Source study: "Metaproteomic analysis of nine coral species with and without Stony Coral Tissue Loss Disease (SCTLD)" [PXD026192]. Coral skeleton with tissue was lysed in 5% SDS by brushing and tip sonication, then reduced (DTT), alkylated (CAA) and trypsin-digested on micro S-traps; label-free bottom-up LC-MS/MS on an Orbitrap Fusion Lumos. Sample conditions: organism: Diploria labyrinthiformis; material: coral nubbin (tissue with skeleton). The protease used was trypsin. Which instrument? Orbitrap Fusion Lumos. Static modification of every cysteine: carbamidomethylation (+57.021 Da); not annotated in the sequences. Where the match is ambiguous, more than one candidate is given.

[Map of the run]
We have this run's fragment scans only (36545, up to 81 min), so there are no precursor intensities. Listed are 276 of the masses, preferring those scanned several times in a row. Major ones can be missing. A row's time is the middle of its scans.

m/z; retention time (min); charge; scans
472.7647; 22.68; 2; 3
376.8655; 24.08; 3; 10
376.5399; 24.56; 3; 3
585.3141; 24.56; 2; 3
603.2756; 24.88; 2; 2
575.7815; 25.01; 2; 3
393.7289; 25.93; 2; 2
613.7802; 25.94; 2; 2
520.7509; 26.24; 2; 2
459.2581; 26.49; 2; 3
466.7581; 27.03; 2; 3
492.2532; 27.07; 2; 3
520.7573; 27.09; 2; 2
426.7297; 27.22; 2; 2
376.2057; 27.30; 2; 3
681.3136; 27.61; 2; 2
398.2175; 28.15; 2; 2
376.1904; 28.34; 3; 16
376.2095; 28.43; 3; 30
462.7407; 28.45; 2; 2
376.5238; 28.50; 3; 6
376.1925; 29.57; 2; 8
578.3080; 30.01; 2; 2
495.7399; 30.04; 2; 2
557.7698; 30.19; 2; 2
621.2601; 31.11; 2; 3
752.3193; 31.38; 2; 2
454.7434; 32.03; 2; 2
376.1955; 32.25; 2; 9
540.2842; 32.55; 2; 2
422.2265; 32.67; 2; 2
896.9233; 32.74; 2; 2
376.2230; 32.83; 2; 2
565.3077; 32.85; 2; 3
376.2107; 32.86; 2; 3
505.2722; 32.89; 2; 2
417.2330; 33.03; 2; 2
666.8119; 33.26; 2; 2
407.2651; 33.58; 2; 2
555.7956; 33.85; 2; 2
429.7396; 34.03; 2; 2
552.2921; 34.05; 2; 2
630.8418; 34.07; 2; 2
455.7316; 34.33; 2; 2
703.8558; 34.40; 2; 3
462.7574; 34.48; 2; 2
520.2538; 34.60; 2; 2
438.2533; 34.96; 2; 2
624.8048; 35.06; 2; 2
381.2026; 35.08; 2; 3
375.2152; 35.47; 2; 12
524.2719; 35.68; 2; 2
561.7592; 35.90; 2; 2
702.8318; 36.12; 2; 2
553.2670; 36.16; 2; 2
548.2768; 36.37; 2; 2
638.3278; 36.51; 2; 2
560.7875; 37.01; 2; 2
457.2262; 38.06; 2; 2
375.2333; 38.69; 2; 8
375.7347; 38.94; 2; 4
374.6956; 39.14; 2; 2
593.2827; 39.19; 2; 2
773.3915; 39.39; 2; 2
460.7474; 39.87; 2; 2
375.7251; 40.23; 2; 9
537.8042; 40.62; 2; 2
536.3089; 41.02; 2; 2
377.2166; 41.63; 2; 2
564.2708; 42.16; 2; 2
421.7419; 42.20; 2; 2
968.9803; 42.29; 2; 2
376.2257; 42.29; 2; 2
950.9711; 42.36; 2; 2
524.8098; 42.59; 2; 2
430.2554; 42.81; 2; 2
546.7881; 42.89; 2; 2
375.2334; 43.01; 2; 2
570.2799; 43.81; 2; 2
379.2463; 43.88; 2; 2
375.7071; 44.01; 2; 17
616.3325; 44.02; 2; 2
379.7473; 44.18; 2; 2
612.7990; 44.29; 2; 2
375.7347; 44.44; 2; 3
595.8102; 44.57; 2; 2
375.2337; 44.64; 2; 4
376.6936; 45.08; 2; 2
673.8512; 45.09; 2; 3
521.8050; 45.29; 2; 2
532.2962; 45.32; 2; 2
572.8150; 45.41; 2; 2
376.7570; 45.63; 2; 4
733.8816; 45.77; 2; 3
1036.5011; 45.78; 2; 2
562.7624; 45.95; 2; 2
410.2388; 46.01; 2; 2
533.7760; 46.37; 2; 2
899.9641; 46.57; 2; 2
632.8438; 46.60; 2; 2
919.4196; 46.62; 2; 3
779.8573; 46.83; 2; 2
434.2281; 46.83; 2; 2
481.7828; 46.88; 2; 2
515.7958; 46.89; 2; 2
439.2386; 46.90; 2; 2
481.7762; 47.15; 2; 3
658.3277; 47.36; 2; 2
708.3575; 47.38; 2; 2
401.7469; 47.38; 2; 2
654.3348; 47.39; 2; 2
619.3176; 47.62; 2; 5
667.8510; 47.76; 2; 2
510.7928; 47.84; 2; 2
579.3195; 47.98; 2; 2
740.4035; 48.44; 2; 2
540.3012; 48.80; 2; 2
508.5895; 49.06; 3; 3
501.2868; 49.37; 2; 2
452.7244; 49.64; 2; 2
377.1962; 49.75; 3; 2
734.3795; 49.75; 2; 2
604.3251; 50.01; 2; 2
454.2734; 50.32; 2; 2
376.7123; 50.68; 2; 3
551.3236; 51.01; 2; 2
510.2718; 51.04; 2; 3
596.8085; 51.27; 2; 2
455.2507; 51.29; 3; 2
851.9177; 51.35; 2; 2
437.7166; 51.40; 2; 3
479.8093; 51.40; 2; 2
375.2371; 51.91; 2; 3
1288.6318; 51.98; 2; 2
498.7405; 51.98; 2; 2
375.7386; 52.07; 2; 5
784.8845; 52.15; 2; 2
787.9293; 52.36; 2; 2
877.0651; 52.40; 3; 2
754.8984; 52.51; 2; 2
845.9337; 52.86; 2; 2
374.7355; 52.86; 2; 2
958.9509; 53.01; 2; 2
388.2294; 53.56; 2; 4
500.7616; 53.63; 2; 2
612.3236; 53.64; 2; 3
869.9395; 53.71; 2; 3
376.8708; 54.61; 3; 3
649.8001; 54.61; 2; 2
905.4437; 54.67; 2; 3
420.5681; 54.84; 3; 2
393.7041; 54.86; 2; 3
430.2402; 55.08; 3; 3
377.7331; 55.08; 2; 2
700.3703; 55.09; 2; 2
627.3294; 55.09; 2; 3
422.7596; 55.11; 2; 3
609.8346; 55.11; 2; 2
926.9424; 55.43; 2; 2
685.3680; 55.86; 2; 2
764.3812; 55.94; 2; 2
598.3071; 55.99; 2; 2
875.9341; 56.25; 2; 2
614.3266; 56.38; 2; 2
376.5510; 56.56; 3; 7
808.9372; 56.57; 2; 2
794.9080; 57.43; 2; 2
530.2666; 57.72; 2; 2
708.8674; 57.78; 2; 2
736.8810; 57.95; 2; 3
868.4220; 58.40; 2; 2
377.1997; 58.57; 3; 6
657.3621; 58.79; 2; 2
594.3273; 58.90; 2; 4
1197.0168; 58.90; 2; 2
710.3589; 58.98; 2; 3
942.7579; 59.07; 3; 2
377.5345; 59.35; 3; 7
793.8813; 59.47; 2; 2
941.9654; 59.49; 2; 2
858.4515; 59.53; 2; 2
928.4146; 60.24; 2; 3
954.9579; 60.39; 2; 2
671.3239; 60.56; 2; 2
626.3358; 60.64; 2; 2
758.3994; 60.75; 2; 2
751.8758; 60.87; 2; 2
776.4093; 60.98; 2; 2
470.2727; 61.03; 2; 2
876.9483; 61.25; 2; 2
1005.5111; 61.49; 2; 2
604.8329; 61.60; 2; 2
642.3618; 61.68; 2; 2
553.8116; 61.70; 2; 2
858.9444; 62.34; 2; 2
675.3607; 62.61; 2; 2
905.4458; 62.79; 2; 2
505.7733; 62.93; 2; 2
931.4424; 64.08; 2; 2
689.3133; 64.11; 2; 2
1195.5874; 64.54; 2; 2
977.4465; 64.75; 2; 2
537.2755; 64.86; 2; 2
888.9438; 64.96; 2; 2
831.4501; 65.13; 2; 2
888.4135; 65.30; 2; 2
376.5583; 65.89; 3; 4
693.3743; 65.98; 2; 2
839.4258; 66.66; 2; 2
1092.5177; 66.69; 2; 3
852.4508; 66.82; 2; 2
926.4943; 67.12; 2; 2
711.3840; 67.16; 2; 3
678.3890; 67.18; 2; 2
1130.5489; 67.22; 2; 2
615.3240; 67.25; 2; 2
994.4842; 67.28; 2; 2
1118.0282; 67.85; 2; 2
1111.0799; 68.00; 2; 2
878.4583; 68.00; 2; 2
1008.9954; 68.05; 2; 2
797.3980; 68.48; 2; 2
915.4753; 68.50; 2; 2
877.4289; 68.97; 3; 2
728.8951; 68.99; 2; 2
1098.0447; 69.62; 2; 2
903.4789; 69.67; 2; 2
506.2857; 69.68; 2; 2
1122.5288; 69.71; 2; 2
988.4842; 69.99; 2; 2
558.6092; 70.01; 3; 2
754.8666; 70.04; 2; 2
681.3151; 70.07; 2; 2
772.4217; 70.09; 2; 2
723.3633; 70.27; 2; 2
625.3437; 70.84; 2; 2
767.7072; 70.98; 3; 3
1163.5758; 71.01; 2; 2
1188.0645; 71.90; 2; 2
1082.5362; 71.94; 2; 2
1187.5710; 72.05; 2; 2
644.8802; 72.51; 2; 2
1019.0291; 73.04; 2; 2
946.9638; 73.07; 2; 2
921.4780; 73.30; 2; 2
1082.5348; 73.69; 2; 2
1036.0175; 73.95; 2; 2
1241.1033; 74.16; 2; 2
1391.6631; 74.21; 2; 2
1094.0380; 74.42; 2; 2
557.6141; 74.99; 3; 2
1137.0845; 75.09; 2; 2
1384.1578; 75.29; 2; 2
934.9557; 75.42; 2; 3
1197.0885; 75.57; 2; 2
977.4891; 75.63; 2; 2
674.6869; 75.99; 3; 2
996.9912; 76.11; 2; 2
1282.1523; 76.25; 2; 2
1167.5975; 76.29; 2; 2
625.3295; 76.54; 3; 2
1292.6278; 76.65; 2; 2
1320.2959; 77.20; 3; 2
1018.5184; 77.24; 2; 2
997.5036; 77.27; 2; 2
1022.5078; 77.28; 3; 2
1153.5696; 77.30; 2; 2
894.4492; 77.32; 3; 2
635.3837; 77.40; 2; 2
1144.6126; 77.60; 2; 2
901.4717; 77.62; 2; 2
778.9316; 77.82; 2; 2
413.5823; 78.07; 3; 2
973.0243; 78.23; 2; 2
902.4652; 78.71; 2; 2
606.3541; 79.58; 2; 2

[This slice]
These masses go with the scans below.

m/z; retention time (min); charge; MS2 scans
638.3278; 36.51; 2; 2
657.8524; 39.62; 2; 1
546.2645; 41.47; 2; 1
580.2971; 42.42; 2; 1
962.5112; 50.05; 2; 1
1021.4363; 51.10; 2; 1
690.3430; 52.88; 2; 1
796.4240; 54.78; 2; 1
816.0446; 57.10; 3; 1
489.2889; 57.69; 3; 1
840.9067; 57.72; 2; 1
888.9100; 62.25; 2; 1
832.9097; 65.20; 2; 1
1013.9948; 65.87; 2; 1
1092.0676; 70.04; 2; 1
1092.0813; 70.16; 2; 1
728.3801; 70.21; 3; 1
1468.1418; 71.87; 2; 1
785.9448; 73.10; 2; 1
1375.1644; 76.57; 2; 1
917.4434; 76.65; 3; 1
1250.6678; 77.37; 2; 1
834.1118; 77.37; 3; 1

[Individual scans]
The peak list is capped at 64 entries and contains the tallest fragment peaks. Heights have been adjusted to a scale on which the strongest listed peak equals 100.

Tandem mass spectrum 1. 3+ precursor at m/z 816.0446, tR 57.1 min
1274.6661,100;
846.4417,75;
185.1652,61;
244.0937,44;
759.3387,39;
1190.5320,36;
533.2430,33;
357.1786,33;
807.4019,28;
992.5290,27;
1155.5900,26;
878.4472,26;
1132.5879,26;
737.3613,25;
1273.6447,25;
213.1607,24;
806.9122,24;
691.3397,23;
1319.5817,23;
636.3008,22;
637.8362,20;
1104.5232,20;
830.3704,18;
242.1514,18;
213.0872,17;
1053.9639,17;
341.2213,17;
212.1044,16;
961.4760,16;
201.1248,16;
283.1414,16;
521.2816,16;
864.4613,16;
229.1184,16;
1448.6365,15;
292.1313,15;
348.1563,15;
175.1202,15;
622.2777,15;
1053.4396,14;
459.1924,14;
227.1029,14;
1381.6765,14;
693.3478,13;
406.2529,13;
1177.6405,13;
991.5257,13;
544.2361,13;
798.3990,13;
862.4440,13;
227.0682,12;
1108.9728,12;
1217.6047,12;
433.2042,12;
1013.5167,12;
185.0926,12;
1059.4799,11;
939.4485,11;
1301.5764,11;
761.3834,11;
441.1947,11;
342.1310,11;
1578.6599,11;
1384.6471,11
Assigned peaks:
m/z 406.2529: y3
m/z 521.2816: y4
m/z 636.3008: y5
m/z 846.4417: y7
m/z 961.4760: y8
m/z 1190.5320: y11
m/z 1319.5817: y12
m/z 1448.6365: y13
m/z 1053.4396: y18++
m/z 213.1607: b2
m/z 341.2213: b3
m/z 1059.4799: y9-NH3
m/z 1301.5764: y12-H2O
m/z 1108.9728: y19-NH3++
m/z 185.1652: a2
m/z 244.0937: int EGG
Peptide: VLQYTTYEEEGGDDPLN[+0.9840]DMKK (confidence 98%)

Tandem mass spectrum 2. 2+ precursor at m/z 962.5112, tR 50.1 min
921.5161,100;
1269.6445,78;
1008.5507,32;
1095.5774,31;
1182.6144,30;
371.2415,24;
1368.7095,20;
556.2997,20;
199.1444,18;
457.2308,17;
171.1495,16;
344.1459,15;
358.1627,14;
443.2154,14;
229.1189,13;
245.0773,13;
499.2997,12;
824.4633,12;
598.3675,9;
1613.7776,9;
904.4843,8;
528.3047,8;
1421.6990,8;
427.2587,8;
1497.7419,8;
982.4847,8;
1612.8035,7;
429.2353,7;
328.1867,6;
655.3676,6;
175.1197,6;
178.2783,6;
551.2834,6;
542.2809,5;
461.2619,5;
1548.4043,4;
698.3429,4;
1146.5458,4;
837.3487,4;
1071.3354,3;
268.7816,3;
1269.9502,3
Assigned peaks:
m/z 175.1197: y1
m/z 371.2415: y3
m/z 499.2997: y4
m/z 598.3675: y5
m/z 824.4633: y7
m/z 921.5161: y8
m/z 1008.5507: y9
m/z 1095.5774: y10
m/z 1182.6144: y11
m/z 1269.6445: y12
m/z 1368.7095: y13
m/z 199.1444: b2
m/z 427.2587: b4
m/z 556.2997: b5
m/z 655.3676: b6
m/z 904.4843: y8-NH3
m/z 171.1495: a2
m/z 528.3047: a5
m/z 229.1189: int LD
m/z 245.0773: int DE
m/z 328.1867: int VLD
m/z 344.1459: int DEV
m/z 358.1627: int LDE
m/z 457.2308: int VLDE
m/z 551.2834: int PPEVQ
Peptide: VVLDEVSSSSPPEVQPVR (confidence 99%)

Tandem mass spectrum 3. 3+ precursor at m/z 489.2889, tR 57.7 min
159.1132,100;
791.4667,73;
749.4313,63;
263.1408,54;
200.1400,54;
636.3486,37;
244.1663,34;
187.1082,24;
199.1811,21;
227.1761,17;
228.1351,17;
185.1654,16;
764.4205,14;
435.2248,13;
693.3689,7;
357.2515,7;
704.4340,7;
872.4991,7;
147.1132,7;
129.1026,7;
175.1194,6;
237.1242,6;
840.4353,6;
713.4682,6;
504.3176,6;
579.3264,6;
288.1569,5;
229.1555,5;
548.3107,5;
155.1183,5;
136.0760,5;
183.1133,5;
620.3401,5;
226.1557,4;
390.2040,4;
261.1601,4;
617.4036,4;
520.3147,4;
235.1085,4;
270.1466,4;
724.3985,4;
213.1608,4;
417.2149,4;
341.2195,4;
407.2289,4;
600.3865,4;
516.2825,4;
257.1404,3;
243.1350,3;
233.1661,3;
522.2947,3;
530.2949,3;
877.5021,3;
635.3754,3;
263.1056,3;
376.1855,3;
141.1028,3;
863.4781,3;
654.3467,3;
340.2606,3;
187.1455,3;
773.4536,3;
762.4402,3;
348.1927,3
Assigned peaks: no assignments
Peptide: no peptide assigned

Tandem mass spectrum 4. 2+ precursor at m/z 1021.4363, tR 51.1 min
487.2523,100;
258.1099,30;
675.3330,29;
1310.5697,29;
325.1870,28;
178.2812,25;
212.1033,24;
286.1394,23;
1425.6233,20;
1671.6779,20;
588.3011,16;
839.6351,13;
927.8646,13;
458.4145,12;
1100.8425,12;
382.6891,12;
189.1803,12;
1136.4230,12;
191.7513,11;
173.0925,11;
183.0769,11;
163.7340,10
Assigned peaks:
m/z 487.2523: y4
m/z 588.3011: y5
m/z 675.3330: y6
m/z 1310.5697: y11
m/z 258.1099: b3
m/z 183.0769: b2-H2O
m/z 173.0925: a2
m/z 212.1033: int PN
m/z 286.1394: int GVE
Peptide: EAGVEMN[+0.9840]YDEDLSTPNEK (confidence 85%)

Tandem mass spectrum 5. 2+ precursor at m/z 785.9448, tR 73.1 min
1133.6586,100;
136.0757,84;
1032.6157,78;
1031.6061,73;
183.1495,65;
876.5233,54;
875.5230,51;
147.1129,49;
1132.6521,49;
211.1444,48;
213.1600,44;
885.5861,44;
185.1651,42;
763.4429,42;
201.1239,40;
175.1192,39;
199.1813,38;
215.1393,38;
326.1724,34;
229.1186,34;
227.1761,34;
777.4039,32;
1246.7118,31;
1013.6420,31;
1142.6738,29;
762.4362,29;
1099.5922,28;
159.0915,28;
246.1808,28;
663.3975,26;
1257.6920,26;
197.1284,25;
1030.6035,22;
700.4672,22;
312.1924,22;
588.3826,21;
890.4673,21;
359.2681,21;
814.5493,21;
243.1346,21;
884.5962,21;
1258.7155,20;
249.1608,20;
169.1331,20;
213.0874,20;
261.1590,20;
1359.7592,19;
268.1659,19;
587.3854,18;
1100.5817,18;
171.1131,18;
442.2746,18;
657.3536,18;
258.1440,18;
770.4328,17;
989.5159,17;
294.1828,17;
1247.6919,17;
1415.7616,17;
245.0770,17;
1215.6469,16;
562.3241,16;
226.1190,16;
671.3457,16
Assigned peaks:
m/z 147.1129: y1
m/z 246.1808: y2
m/z 359.2681: y3
m/z 587.3854: y5
m/z 700.4672: y6
m/z 884.5962: y8
Peptide: GVGTDEQALIDIIVK (confidence 90%)

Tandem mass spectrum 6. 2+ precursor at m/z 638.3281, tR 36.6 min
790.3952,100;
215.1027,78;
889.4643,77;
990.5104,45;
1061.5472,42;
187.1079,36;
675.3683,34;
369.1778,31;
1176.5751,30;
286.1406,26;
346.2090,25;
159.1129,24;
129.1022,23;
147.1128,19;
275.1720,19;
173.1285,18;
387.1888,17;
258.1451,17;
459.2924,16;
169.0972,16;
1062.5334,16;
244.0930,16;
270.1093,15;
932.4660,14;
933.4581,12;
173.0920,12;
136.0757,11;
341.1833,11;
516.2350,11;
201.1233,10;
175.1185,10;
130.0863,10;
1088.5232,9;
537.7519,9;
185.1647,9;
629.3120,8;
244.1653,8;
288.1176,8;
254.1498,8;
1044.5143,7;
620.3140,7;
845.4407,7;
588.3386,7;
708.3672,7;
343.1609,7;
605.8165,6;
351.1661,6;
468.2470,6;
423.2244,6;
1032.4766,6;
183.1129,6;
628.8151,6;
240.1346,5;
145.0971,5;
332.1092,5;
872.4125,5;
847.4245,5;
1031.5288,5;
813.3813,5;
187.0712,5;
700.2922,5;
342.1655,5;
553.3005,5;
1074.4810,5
Assigned peaks:
m/z 147.1128: y1
m/z 275.1720: y2
m/z 346.2090: y3
m/z 459.2924: y4
m/z 790.3952: y7
m/z 889.4643: y8
m/z 990.5104: y9
m/z 1061.5472: y10
m/z 1176.5751: y11
m/z 215.1027: b2
m/z 286.1406: b3
m/z 387.1888: b4
m/z 129.1022: y1-H2O
m/z 130.0863: y1-NH3
m/z 1044.5143: y10-NH3
m/z 369.1778: b4-H2O
m/z 468.2470: b5-H2O
m/z 187.1079: a2
m/z 258.1451: a3
m/z 145.0971: int AT-CO
m/z 173.0920: int AT
m/z 173.1285: int TV-CO
m/z 183.1129: int TV-H2O
m/z 187.0712: int DA
m/z 201.1233: int TV
m/z 270.1093: int DAT-H2O
m/z 288.1176: int DAT
m/z 332.1092: int ESD
Peptide: VDATVESDLAQK (confidence 99%)

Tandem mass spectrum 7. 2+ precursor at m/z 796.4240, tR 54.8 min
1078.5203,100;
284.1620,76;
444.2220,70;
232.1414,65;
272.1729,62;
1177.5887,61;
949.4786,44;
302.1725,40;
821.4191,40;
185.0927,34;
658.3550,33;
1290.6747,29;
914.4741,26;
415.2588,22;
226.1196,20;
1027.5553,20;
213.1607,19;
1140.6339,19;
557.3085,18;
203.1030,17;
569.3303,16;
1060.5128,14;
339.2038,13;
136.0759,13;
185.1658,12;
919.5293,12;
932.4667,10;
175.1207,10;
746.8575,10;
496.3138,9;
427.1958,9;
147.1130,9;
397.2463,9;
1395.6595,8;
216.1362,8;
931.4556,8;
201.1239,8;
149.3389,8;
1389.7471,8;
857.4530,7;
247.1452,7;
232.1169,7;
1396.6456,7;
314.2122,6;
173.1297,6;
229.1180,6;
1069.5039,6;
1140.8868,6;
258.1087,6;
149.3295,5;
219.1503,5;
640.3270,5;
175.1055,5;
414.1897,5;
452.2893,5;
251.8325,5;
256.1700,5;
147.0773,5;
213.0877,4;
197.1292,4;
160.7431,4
Assigned peaks:
m/z 175.1207: y1
m/z 232.1414: y2
m/z 444.2220: y4
m/z 557.3085: y5
m/z 658.3550: y6
m/z 821.4191: y7
m/z 949.4786: y8
m/z 1078.5203: y9
m/z 1177.5887: y10
m/z 1290.6747: y11
m/z 1389.7471: y12
m/z 203.1030: b2
m/z 302.1725: b3
m/z 415.2588: b4
m/z 427.1958: y4-NH3
m/z 1060.5128: y9-H2O
m/z 185.0927: b2-H2O
m/z 284.1620: b3-H2O
m/z 397.2463: b4-H2O
m/z 496.3138: b5-H2O
m/z 173.1297: int TV-CO
m/z 185.1658: int VL-CO
m/z 201.1239: int TV
m/z 213.0877: int PD
m/z 213.1607: int VL
m/z 229.1180: int VE
m/z 258.1087: int EQ
m/z 136.0759: Y immonium
Peptide: TTVLVEQYTLPDGR (confidence 99%)

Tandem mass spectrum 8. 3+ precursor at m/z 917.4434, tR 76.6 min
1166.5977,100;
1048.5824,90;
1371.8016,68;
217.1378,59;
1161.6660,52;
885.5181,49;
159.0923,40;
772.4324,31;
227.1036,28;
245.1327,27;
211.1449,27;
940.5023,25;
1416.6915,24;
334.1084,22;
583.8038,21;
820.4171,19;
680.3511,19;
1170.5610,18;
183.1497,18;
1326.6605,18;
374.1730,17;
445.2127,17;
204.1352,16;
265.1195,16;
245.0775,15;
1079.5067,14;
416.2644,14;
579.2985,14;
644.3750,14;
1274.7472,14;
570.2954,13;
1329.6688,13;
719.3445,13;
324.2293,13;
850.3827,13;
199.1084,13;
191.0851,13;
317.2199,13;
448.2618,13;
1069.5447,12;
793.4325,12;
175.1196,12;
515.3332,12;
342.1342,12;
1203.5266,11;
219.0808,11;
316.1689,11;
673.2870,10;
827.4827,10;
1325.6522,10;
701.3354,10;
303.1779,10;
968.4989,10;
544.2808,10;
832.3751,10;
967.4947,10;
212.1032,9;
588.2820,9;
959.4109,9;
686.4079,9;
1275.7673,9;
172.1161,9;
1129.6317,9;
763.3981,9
Assigned peaks:
m/z 204.1352: y2
m/z 317.2199: y3
m/z 448.2618: y4
m/z 579.2985: y5
m/z 680.3511: y6
m/z 793.4325: y7
m/z 940.5023: y8
m/z 1069.5447: y9
m/z 1166.5977: y10
m/z 583.8038: y10++
m/z 1329.6688: y11
m/z 1416.6915: y12
m/z 245.1327: b2
m/z 316.1689: b3
m/z 445.2127: b4
m/z 544.2808: b5
m/z 959.4109: b9-NH3
m/z 1203.5266: b12-H2O
m/z 217.1378: a2
m/z 374.1730: int PEF
m/z 719.3445: int PEFLTM
Peptide: MIAEVDTTN[+0.9840]SGTISYPEFLTMMLGK (confidence 80%); alternatively MIAEVDTTNSGTISYPEFLTMMLGK via the M+1 peak (confidence 10%)
The 1 Da shift has two readings: isotope or deamidation.

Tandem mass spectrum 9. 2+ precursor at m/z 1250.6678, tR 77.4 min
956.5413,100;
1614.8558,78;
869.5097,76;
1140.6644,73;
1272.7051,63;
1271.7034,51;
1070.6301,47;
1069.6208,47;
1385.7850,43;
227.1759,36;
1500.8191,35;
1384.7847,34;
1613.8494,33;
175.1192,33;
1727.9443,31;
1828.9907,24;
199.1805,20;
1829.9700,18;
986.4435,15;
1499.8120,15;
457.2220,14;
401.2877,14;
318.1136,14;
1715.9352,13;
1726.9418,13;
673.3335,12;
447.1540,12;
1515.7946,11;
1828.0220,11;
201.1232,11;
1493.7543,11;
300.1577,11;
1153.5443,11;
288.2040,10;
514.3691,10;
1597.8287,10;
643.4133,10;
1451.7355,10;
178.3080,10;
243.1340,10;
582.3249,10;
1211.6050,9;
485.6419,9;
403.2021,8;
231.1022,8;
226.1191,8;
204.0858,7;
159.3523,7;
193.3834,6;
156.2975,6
Assigned peaks:
m/z 175.1192: y1
m/z 288.2040: y2
m/z 401.2877: y3
m/z 514.3691: y4
m/z 643.4133: y5
m/z 869.5097: y7
m/z 956.5413: y8
m/z 1069.6208: y9
m/z 1715.9352: y14
m/z 1828.9907: y15
m/z 1070.6301: y9 M+1
Peptide: LNEGEELEELM[+15.9949]KLSPEELLLR (confidence 90%)

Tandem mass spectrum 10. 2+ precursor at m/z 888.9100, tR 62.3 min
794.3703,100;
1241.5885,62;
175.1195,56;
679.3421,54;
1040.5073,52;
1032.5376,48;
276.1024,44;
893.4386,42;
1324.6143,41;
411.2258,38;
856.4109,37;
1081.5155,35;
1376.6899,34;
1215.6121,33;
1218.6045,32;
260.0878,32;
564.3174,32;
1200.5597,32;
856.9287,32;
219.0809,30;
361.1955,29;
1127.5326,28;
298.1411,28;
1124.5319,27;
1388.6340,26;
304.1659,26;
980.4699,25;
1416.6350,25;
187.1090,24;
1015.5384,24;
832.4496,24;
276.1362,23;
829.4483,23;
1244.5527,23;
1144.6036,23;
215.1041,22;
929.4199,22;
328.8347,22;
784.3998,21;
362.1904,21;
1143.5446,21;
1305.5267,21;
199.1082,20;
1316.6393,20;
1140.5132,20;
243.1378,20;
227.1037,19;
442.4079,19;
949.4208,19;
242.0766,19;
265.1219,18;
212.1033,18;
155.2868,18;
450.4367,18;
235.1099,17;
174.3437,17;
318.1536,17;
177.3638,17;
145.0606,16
Assigned peaks:
m/z 175.1195: y1
m/z 304.1659: y2
m/z 564.3174: y4
m/z 679.3421: y5
m/z 794.3703: y6
m/z 893.4386: y7
m/z 1040.5073: y8
m/z 1127.5326: y9
m/z 1241.5885: y10
m/z 1388.6340: y11
m/z 276.1024: b3
m/z 1324.6143: y11-CH4SO
Peptide: GMSIM[+15.9949]NSFVN[+0.9840]DLFER (confidence 99%)

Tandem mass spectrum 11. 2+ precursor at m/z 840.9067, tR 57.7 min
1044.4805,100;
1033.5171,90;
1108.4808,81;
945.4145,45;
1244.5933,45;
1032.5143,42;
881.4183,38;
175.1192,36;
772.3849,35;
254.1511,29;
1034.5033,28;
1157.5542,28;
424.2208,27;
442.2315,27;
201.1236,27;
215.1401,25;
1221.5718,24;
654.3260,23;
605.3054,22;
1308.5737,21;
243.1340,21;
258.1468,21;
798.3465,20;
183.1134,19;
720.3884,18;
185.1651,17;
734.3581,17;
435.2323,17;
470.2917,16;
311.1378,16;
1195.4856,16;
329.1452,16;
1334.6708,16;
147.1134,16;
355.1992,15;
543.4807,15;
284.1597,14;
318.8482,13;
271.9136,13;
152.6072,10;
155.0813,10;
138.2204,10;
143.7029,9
Assigned peaks:
m/z 175.1192: y1
m/z 435.2323: y3
m/z 798.3465: y6
m/z 945.4145: y7
m/z 1108.4808: y8
m/z 1221.5718: y9
m/z 201.1236: b2
m/z 605.3054: y5-CH4SO
m/z 881.4183: y7-CH4SO
m/z 1044.4805: y8-CH4SO
m/z 1244.5933: y10-CH4SO
m/z 183.1134: b2-H2O
m/z 254.1511: b3-H2O
m/z 355.1992: b4-H2O
m/z 442.2315: b5-H2O
m/z 424.2208: int IYF
Peptide: ISATSIYFESM[+15.9949]PYR (confidence 99%)

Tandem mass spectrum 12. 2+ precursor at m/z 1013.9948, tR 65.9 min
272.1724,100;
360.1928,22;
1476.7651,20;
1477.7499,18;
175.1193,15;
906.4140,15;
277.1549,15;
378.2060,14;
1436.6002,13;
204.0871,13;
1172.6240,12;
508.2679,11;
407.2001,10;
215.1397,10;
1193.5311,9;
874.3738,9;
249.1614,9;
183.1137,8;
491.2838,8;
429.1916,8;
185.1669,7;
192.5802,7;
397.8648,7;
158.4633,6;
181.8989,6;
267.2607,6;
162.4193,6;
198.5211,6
Assigned peaks:
m/z 175.1193: y1
m/z 272.1724: y2
m/z 874.3738: y7
m/z 1193.5311: y10
m/z 1436.6002: y12
m/z 906.4140: y15++
m/z 215.1397: b2
m/z 378.2060: b3
m/z 491.2838: b4
m/z 360.1928: b3-H2O
m/z 249.1614: int YL-CO
m/z 277.1549: int YL
Peptide: LTYLVDQGYVEGWDDPR via the M+1 peak (confidence 99%)

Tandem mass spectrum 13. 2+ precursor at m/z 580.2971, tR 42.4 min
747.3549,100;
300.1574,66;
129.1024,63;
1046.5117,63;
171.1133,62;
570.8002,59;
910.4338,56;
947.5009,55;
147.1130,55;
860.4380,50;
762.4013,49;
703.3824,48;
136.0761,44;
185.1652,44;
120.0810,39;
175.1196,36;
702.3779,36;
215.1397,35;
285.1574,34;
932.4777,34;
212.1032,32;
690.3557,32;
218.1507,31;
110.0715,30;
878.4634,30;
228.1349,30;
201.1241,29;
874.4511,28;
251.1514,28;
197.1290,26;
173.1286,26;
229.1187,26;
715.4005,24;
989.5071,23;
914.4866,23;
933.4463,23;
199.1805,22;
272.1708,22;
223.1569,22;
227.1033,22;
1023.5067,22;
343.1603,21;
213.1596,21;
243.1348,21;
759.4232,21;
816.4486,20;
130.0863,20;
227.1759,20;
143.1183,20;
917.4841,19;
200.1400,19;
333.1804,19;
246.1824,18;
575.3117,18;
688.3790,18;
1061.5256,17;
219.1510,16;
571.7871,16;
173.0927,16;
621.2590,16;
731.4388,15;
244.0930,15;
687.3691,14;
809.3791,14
Assigned peaks:
m/z 147.1130: y1
m/z 218.1507: y2
m/z 333.1804: y3
m/z 575.3117: y5
m/z 747.3549: y7
m/z 860.4380: y8
m/z 1046.5117: y10
m/z 171.1133: b2
m/z 300.1574: b3
m/z 129.1024: y1-H2O
m/z 130.0863: y1-NH3
m/z 200.1400: y2-H2O
m/z 201.1241: y2-NH3
m/z 143.1183: a2
m/z 571.7871: precursor-NH3++
Peptide: LGEIGDEIDAK (confidence 99%)

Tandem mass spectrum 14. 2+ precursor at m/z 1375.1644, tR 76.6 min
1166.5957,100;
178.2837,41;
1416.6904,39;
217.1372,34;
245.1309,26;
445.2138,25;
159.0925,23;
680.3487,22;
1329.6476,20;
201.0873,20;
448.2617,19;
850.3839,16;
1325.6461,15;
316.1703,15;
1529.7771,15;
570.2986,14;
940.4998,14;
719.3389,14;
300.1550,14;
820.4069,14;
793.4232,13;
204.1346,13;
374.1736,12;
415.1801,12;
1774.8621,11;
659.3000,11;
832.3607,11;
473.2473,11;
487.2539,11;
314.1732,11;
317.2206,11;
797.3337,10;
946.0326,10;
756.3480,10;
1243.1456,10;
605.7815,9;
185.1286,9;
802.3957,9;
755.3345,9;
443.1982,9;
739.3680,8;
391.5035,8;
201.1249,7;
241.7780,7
Assigned peaks:
m/z 204.1346: y2
m/z 317.2206: y3
m/z 448.2617: y4
m/z 680.3487: y6
m/z 793.4232: y7
m/z 940.4998: y8
m/z 1166.5957: y10
m/z 1329.6476: y11
m/z 1416.6904: y12
m/z 1529.7771: y13
m/z 1774.8621: y16
m/z 245.1309: b2
m/z 316.1703: b3
m/z 445.2138: b4
m/z 659.3000: b6
m/z 217.1372: a2
m/z 185.1286: int IA
m/z 201.0873: int AE
m/z 201.1249: int IS
m/z 300.1550: int AEV
m/z 314.1732: int IAE
m/z 374.1736: int PEF
m/z 415.1801: int AEVD
m/z 487.2539: int PEFL
m/z 719.3389: int PEFLTM
Peptide: MIAEVDTTNSGTISYPEFLTMMLGK (confidence 99%)

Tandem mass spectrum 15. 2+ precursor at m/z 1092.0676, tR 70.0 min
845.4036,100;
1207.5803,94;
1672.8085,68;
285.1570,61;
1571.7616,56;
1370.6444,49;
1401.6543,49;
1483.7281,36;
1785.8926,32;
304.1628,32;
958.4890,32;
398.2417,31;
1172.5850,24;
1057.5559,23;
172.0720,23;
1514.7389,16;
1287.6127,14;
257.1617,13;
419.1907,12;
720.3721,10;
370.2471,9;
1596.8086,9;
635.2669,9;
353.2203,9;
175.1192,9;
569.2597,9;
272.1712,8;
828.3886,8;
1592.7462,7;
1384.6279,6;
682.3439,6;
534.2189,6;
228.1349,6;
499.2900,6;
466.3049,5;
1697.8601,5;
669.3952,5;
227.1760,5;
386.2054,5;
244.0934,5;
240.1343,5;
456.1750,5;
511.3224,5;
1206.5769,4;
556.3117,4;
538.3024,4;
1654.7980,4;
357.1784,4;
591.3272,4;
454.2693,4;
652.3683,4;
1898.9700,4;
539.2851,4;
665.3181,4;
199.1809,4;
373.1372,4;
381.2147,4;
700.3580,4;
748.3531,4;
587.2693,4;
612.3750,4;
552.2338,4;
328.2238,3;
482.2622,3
Assigned peaks:
m/z 175.1192: y1
m/z 272.1712: y2
m/z 591.3272: y5
m/z 720.3721: y6
m/z 1207.5803: y10
m/z 1370.6444: y11
m/z 1483.7281: y12
m/z 1596.8086: y13
m/z 1697.8601: y14
m/z 228.1349: b2
m/z 357.1784: b3
m/z 328.2238: int TIL
m/z 373.1372: int QDE
Peptide: LNEKTILYPFQDEYGVPR via the M+1 peak (confidence 99%)

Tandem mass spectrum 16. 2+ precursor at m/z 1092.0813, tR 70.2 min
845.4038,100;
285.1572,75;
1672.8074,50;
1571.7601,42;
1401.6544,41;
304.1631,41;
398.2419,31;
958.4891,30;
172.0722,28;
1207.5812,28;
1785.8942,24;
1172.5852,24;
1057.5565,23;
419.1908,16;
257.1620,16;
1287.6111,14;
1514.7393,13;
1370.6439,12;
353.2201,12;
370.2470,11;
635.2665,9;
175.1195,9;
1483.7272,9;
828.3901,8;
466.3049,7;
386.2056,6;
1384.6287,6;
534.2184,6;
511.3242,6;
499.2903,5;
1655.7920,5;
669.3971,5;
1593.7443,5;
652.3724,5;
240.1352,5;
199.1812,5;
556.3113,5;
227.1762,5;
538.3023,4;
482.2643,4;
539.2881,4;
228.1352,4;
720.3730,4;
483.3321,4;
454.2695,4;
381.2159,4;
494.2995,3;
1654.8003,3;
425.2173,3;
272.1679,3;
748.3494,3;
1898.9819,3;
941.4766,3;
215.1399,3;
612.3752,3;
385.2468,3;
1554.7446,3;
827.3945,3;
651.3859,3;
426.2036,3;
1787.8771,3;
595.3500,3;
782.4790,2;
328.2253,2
Assigned peaks:
m/z 175.1195: y1
m/z 720.3730: y6
m/z 1207.5812: y10
m/z 1370.6439: y11
m/z 1483.7272: y12
m/z 228.1352: b2
Peptide: LNEKTILYPFQDEYGVPR via the M+1 peak (confidence 55%); alternatively QVQSLLELREAQVDAEAQR (confidence 15%)
The evidence is split between these peptides.

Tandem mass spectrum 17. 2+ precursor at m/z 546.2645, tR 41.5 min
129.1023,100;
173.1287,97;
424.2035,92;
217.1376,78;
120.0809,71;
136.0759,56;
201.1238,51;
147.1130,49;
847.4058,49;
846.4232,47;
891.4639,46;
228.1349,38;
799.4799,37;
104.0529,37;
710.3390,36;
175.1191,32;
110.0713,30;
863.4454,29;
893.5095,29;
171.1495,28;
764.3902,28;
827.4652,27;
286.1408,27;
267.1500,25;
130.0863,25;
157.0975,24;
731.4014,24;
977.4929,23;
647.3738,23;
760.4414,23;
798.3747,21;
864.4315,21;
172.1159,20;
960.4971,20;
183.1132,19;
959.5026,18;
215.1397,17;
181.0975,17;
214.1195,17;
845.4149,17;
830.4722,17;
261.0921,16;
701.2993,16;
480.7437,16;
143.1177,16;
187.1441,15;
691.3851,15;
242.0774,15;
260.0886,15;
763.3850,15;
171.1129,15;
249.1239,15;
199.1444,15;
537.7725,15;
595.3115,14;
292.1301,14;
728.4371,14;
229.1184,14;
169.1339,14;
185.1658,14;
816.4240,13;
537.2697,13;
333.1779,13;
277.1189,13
Assigned peaks:
m/z 147.1130: y1
m/z 595.3115: y5
m/z 710.3390: y6
m/z 847.4058: y7
m/z 424.2035: y7++
m/z 960.4971: y8
m/z 480.7437: y8++
m/z 129.1023: y1-H2O
m/z 130.0863: y1-NH3
m/z 217.1376: a2
m/z 286.1408: int IGD
m/z 104.0529: M immonium
m/z 110.0713: H immonium
m/z 136.0759: Y immonium
Peptide: MLHDYIGDK (confidence 85%)

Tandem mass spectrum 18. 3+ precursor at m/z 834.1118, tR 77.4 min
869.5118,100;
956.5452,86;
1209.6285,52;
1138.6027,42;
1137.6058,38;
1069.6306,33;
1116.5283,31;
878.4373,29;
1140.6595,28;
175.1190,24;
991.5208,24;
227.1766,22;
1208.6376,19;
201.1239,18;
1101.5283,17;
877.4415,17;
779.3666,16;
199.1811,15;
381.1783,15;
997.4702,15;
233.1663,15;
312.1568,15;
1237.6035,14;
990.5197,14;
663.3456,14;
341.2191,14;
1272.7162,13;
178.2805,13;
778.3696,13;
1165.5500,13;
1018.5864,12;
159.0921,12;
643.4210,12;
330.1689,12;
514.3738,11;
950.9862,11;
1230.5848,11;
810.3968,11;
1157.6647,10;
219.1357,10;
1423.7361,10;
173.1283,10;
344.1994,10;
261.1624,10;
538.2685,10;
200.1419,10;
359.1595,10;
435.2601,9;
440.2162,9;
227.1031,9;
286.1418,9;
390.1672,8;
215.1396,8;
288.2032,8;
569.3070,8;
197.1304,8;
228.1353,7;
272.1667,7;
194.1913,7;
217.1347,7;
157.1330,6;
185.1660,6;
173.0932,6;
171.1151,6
Same neutral mass as scan 9, at another charge and at about the same time. The peaks in common include scan 9's y1, y2, y4, y5, y7, y8 and y9.
Assigned peaks:
m/z 175.1190: y1
m/z 288.2032: y2
m/z 514.3738: y4
m/z 643.4210: y5
m/z 869.5118: y7
m/z 435.2601: y7++
m/z 956.5452: y8
m/z 1069.6306: y9
m/z 228.1353: b2
m/z 200.1419: a2
Peptide: LNEGEELEELM[+15.9949]KLSPEELLLR (confidence 90%)

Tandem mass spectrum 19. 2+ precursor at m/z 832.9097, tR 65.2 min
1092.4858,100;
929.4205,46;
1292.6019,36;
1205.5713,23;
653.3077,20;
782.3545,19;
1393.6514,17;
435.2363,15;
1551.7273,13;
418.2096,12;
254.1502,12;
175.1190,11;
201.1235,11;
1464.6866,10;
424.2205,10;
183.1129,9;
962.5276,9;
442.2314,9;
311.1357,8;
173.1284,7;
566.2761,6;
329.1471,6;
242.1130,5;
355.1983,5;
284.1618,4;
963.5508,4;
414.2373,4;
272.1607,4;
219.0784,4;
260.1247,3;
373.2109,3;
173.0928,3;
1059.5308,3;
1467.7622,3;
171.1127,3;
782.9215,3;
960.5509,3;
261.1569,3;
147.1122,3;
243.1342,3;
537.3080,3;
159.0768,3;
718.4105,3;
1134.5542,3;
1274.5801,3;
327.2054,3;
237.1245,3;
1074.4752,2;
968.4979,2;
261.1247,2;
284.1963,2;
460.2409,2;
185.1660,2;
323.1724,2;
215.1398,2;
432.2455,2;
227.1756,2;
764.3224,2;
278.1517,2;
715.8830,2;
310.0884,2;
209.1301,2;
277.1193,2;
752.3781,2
Compared with scan 11, the neutral mass is about 15.99 Da lighter. The peaks in common include that scan's b2, y1 and y3. Moved by the same mass: that scan's y6 to 782.3545, y7 to 929.4205, y8 to 1092.4858, y9 to 1205.5713.
Assigned peaks:
m/z 175.1190: y1
m/z 435.2363: y3
m/z 566.2761: y4
m/z 653.3077: y5
m/z 782.3545: y6
m/z 929.4205: y7
m/z 1092.4858: y8
m/z 1205.5713: y9
m/z 1292.6019: y10
m/z 1393.6514: y11
m/z 1464.6866: y12
m/z 1551.7273: y13
m/z 201.1235: b2
m/z 272.1607: b3
m/z 373.2109: b4
m/z 460.2409: b5
m/z 418.2096: y3-NH3
m/z 1074.4752: y8-H2O
m/z 1274.5801: y10-H2O
m/z 183.1129: b2-H2O
m/z 254.1502: b3-H2O
m/z 355.1983: b4-H2O
m/z 442.2314: b5-H2O
m/z 173.1284: a2
m/z 432.2455: a5
m/z 159.0768: int SA
m/z 173.0928: int AT
m/z 219.0784: int SM
m/z 242.1130: int SAT-H2O
m/z 260.1247: int SAT
m/z 261.1247: int PY
m/z 277.1193: int FE
Peptide: ISATSIYFESMPYR (confidence 99%)

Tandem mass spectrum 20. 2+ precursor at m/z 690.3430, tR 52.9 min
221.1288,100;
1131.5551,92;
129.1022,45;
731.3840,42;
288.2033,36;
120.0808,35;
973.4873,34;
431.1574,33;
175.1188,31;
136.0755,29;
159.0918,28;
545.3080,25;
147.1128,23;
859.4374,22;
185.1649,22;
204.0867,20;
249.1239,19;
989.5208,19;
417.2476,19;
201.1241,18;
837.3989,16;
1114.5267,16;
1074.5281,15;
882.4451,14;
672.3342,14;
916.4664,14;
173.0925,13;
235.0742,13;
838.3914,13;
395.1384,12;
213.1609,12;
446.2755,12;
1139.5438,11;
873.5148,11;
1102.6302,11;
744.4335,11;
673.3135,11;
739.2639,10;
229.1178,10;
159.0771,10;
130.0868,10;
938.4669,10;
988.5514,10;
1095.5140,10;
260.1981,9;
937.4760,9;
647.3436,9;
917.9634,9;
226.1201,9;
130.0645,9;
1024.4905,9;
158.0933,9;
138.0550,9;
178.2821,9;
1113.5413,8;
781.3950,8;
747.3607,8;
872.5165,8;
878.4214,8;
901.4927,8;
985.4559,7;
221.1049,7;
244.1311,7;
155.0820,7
Assigned peaks:
m/z 175.1188: y1
m/z 288.2033: y2
m/z 417.2476: y3
m/z 545.3080: y4
m/z 731.3840: y5
m/z 859.4374: y6
m/z 973.4873: y7
m/z 1074.5281: y8
m/z 1131.5551: y9
m/z 249.1239: b2
m/z 158.0933: y1-NH3
m/z 1113.5413: y9-H2O
m/z 1114.5267: y9-NH3
m/z 221.1288: a2
m/z 159.0771: int GT
m/z 120.0808: F immonium
m/z 159.0918: W immonium
Peptide: TFGTNQWQELR (confidence 99%)

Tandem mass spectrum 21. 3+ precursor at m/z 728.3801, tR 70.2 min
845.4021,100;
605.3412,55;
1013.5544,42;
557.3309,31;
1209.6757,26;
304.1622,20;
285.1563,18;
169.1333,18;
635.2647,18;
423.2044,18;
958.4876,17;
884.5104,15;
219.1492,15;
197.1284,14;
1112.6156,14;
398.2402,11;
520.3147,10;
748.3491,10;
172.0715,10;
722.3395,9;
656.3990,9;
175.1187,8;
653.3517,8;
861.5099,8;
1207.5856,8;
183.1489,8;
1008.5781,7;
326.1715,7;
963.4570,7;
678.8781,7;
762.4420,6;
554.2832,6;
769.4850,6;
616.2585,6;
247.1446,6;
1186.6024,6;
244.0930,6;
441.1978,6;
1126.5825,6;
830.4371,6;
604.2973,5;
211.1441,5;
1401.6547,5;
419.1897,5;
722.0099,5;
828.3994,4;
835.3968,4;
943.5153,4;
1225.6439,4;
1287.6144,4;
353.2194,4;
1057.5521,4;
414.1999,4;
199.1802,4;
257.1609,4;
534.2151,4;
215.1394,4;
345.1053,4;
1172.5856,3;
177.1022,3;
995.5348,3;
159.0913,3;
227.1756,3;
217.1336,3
Assigned peaks:
m/z 175.1187: y1
m/z 835.3968: y7
m/z 963.4570: y8
m/z 1207.5856: y10
m/z 604.2973: y10++
m/z 398.2402: b7-NH3++
Peptide: LNEKTILYPFQDEYGVPR via the M+1 peak (confidence 20%); alternatively LN[+0.9840]EKTILYPFQDEYGVPR (confidence 10%)
The 1 Da shift has two readings: isotope or deamidation.

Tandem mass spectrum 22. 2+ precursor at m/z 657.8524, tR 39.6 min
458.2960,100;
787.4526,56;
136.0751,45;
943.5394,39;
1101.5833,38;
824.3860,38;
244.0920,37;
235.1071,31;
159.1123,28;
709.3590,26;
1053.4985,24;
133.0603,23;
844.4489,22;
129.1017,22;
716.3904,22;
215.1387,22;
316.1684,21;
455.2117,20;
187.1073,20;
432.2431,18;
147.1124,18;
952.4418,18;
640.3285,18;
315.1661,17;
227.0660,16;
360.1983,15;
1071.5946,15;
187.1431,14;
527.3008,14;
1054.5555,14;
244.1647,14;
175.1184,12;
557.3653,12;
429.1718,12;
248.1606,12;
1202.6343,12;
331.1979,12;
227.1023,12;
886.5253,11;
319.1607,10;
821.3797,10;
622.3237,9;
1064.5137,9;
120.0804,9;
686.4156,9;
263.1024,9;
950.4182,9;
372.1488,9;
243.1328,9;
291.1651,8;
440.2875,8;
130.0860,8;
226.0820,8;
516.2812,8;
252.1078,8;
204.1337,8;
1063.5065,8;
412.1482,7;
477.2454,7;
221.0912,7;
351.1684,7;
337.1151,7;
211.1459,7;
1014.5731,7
Assigned peaks:
m/z 147.1124: y1
m/z 248.1606: y2
m/z 458.2960: y4
m/z 557.3653: y5
m/z 686.4156: y6
m/z 787.4526: y7
m/z 886.5253: y8
m/z 943.5394: y9
m/z 1071.5946: y10
m/z 244.0920: b2
m/z 372.1488: b3
m/z 429.1718: b4
m/z 129.1017: y1-H2O
m/z 130.0860: y1-NH3
m/z 440.2875: y4-H2O
m/z 527.3008: y10-H2O++
m/z 226.0820: b2-H2O
m/z 227.0660: b2-NH3
m/z 412.1482: b4-NH3
Peptide: N[+0.9840]QQGVTEVPLTK (confidence 85%); alternatively NQ[+0.9840]QGVTEVPLTK (confidence 10%)
The site of the modification is ambiguous.

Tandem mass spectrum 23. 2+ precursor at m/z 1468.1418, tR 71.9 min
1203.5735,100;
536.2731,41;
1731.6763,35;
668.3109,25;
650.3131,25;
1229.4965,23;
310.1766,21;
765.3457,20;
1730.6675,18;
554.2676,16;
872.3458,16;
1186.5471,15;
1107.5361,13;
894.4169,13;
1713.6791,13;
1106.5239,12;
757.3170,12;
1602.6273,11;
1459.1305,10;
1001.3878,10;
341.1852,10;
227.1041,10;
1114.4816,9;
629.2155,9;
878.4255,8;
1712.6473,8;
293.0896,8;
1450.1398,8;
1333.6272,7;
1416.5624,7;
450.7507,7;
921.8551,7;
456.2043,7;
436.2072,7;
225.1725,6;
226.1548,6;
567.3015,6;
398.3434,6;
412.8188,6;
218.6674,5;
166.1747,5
Assigned peaks:
m/z 310.1766: y2
m/z 226.1548: b2
m/z 341.1852: b3
m/z 456.2043: b4
m/z 757.3170: b6
m/z 872.3458: b7
m/z 1001.3878: b8
m/z 1114.4816: b9
m/z 1229.4965: b10
m/z 1730.6675: b14
m/z 1712.6473: b14-H2O
m/z 1713.6791: b14-NH3
m/z 1459.1305: precursor-H2O++
m/z 1731.6763: b14 M+1
Peptide: KPDDWDDEIDGEWEPPM[+15.9949]IDNPDYK (confidence 85%)

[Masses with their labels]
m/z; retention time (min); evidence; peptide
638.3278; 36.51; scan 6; VDATVESDLAQK
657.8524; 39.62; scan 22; N[+0.9840]QQGVTEVPLTK (site uncertain)
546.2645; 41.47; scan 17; MLHDYIGDK
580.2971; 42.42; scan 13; LGEIGDEIDAK
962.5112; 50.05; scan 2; VVLDEVSSSSPPEVQPVR
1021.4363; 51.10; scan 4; EAGVEMN[+0.9840]YDEDLSTPNEK
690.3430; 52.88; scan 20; TFGTNQWQELR
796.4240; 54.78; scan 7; TTVLVEQYTLPDGR
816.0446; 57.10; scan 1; VLQYTTYEEEGGDDPLN[+0.9840]DMKK
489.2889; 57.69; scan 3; no label
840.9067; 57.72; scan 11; ISATSIYFESM[+15.9949]PYR
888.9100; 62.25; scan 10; GMSIM[+15.9949]NSFVN[+0.9840]DLFER
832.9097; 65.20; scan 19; ISATSIYFESMPYR
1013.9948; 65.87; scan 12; LTYLVDQGYVEGWDDPR via the M+1 peak
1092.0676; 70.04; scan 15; LNEKTILYPFQDEYGVPR via the M+1 peak
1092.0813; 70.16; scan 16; LNEKTILYPFQDEYGVPR via the M+1 peak (uncertain)
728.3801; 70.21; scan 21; LNEKTILYPFQDEYGVPR via the M+1 peak (only a guess)
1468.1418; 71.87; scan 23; KPDDWDDEIDGEWEPPM[+15.9949]IDNPDYK
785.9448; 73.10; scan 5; GVGTDEQALIDIIVK
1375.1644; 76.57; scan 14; MIAEVDTTNSGTISYPEFLTMMLGK
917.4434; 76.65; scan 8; MIAEVDTTN[+0.9840]SGTISYPEFLTMMLGK (uncertain)
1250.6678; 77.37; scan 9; LNEGEELEELM[+15.9949]KLSPEELLLR
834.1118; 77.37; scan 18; LNEGEELEELM[+15.9949]KLSPEELLLR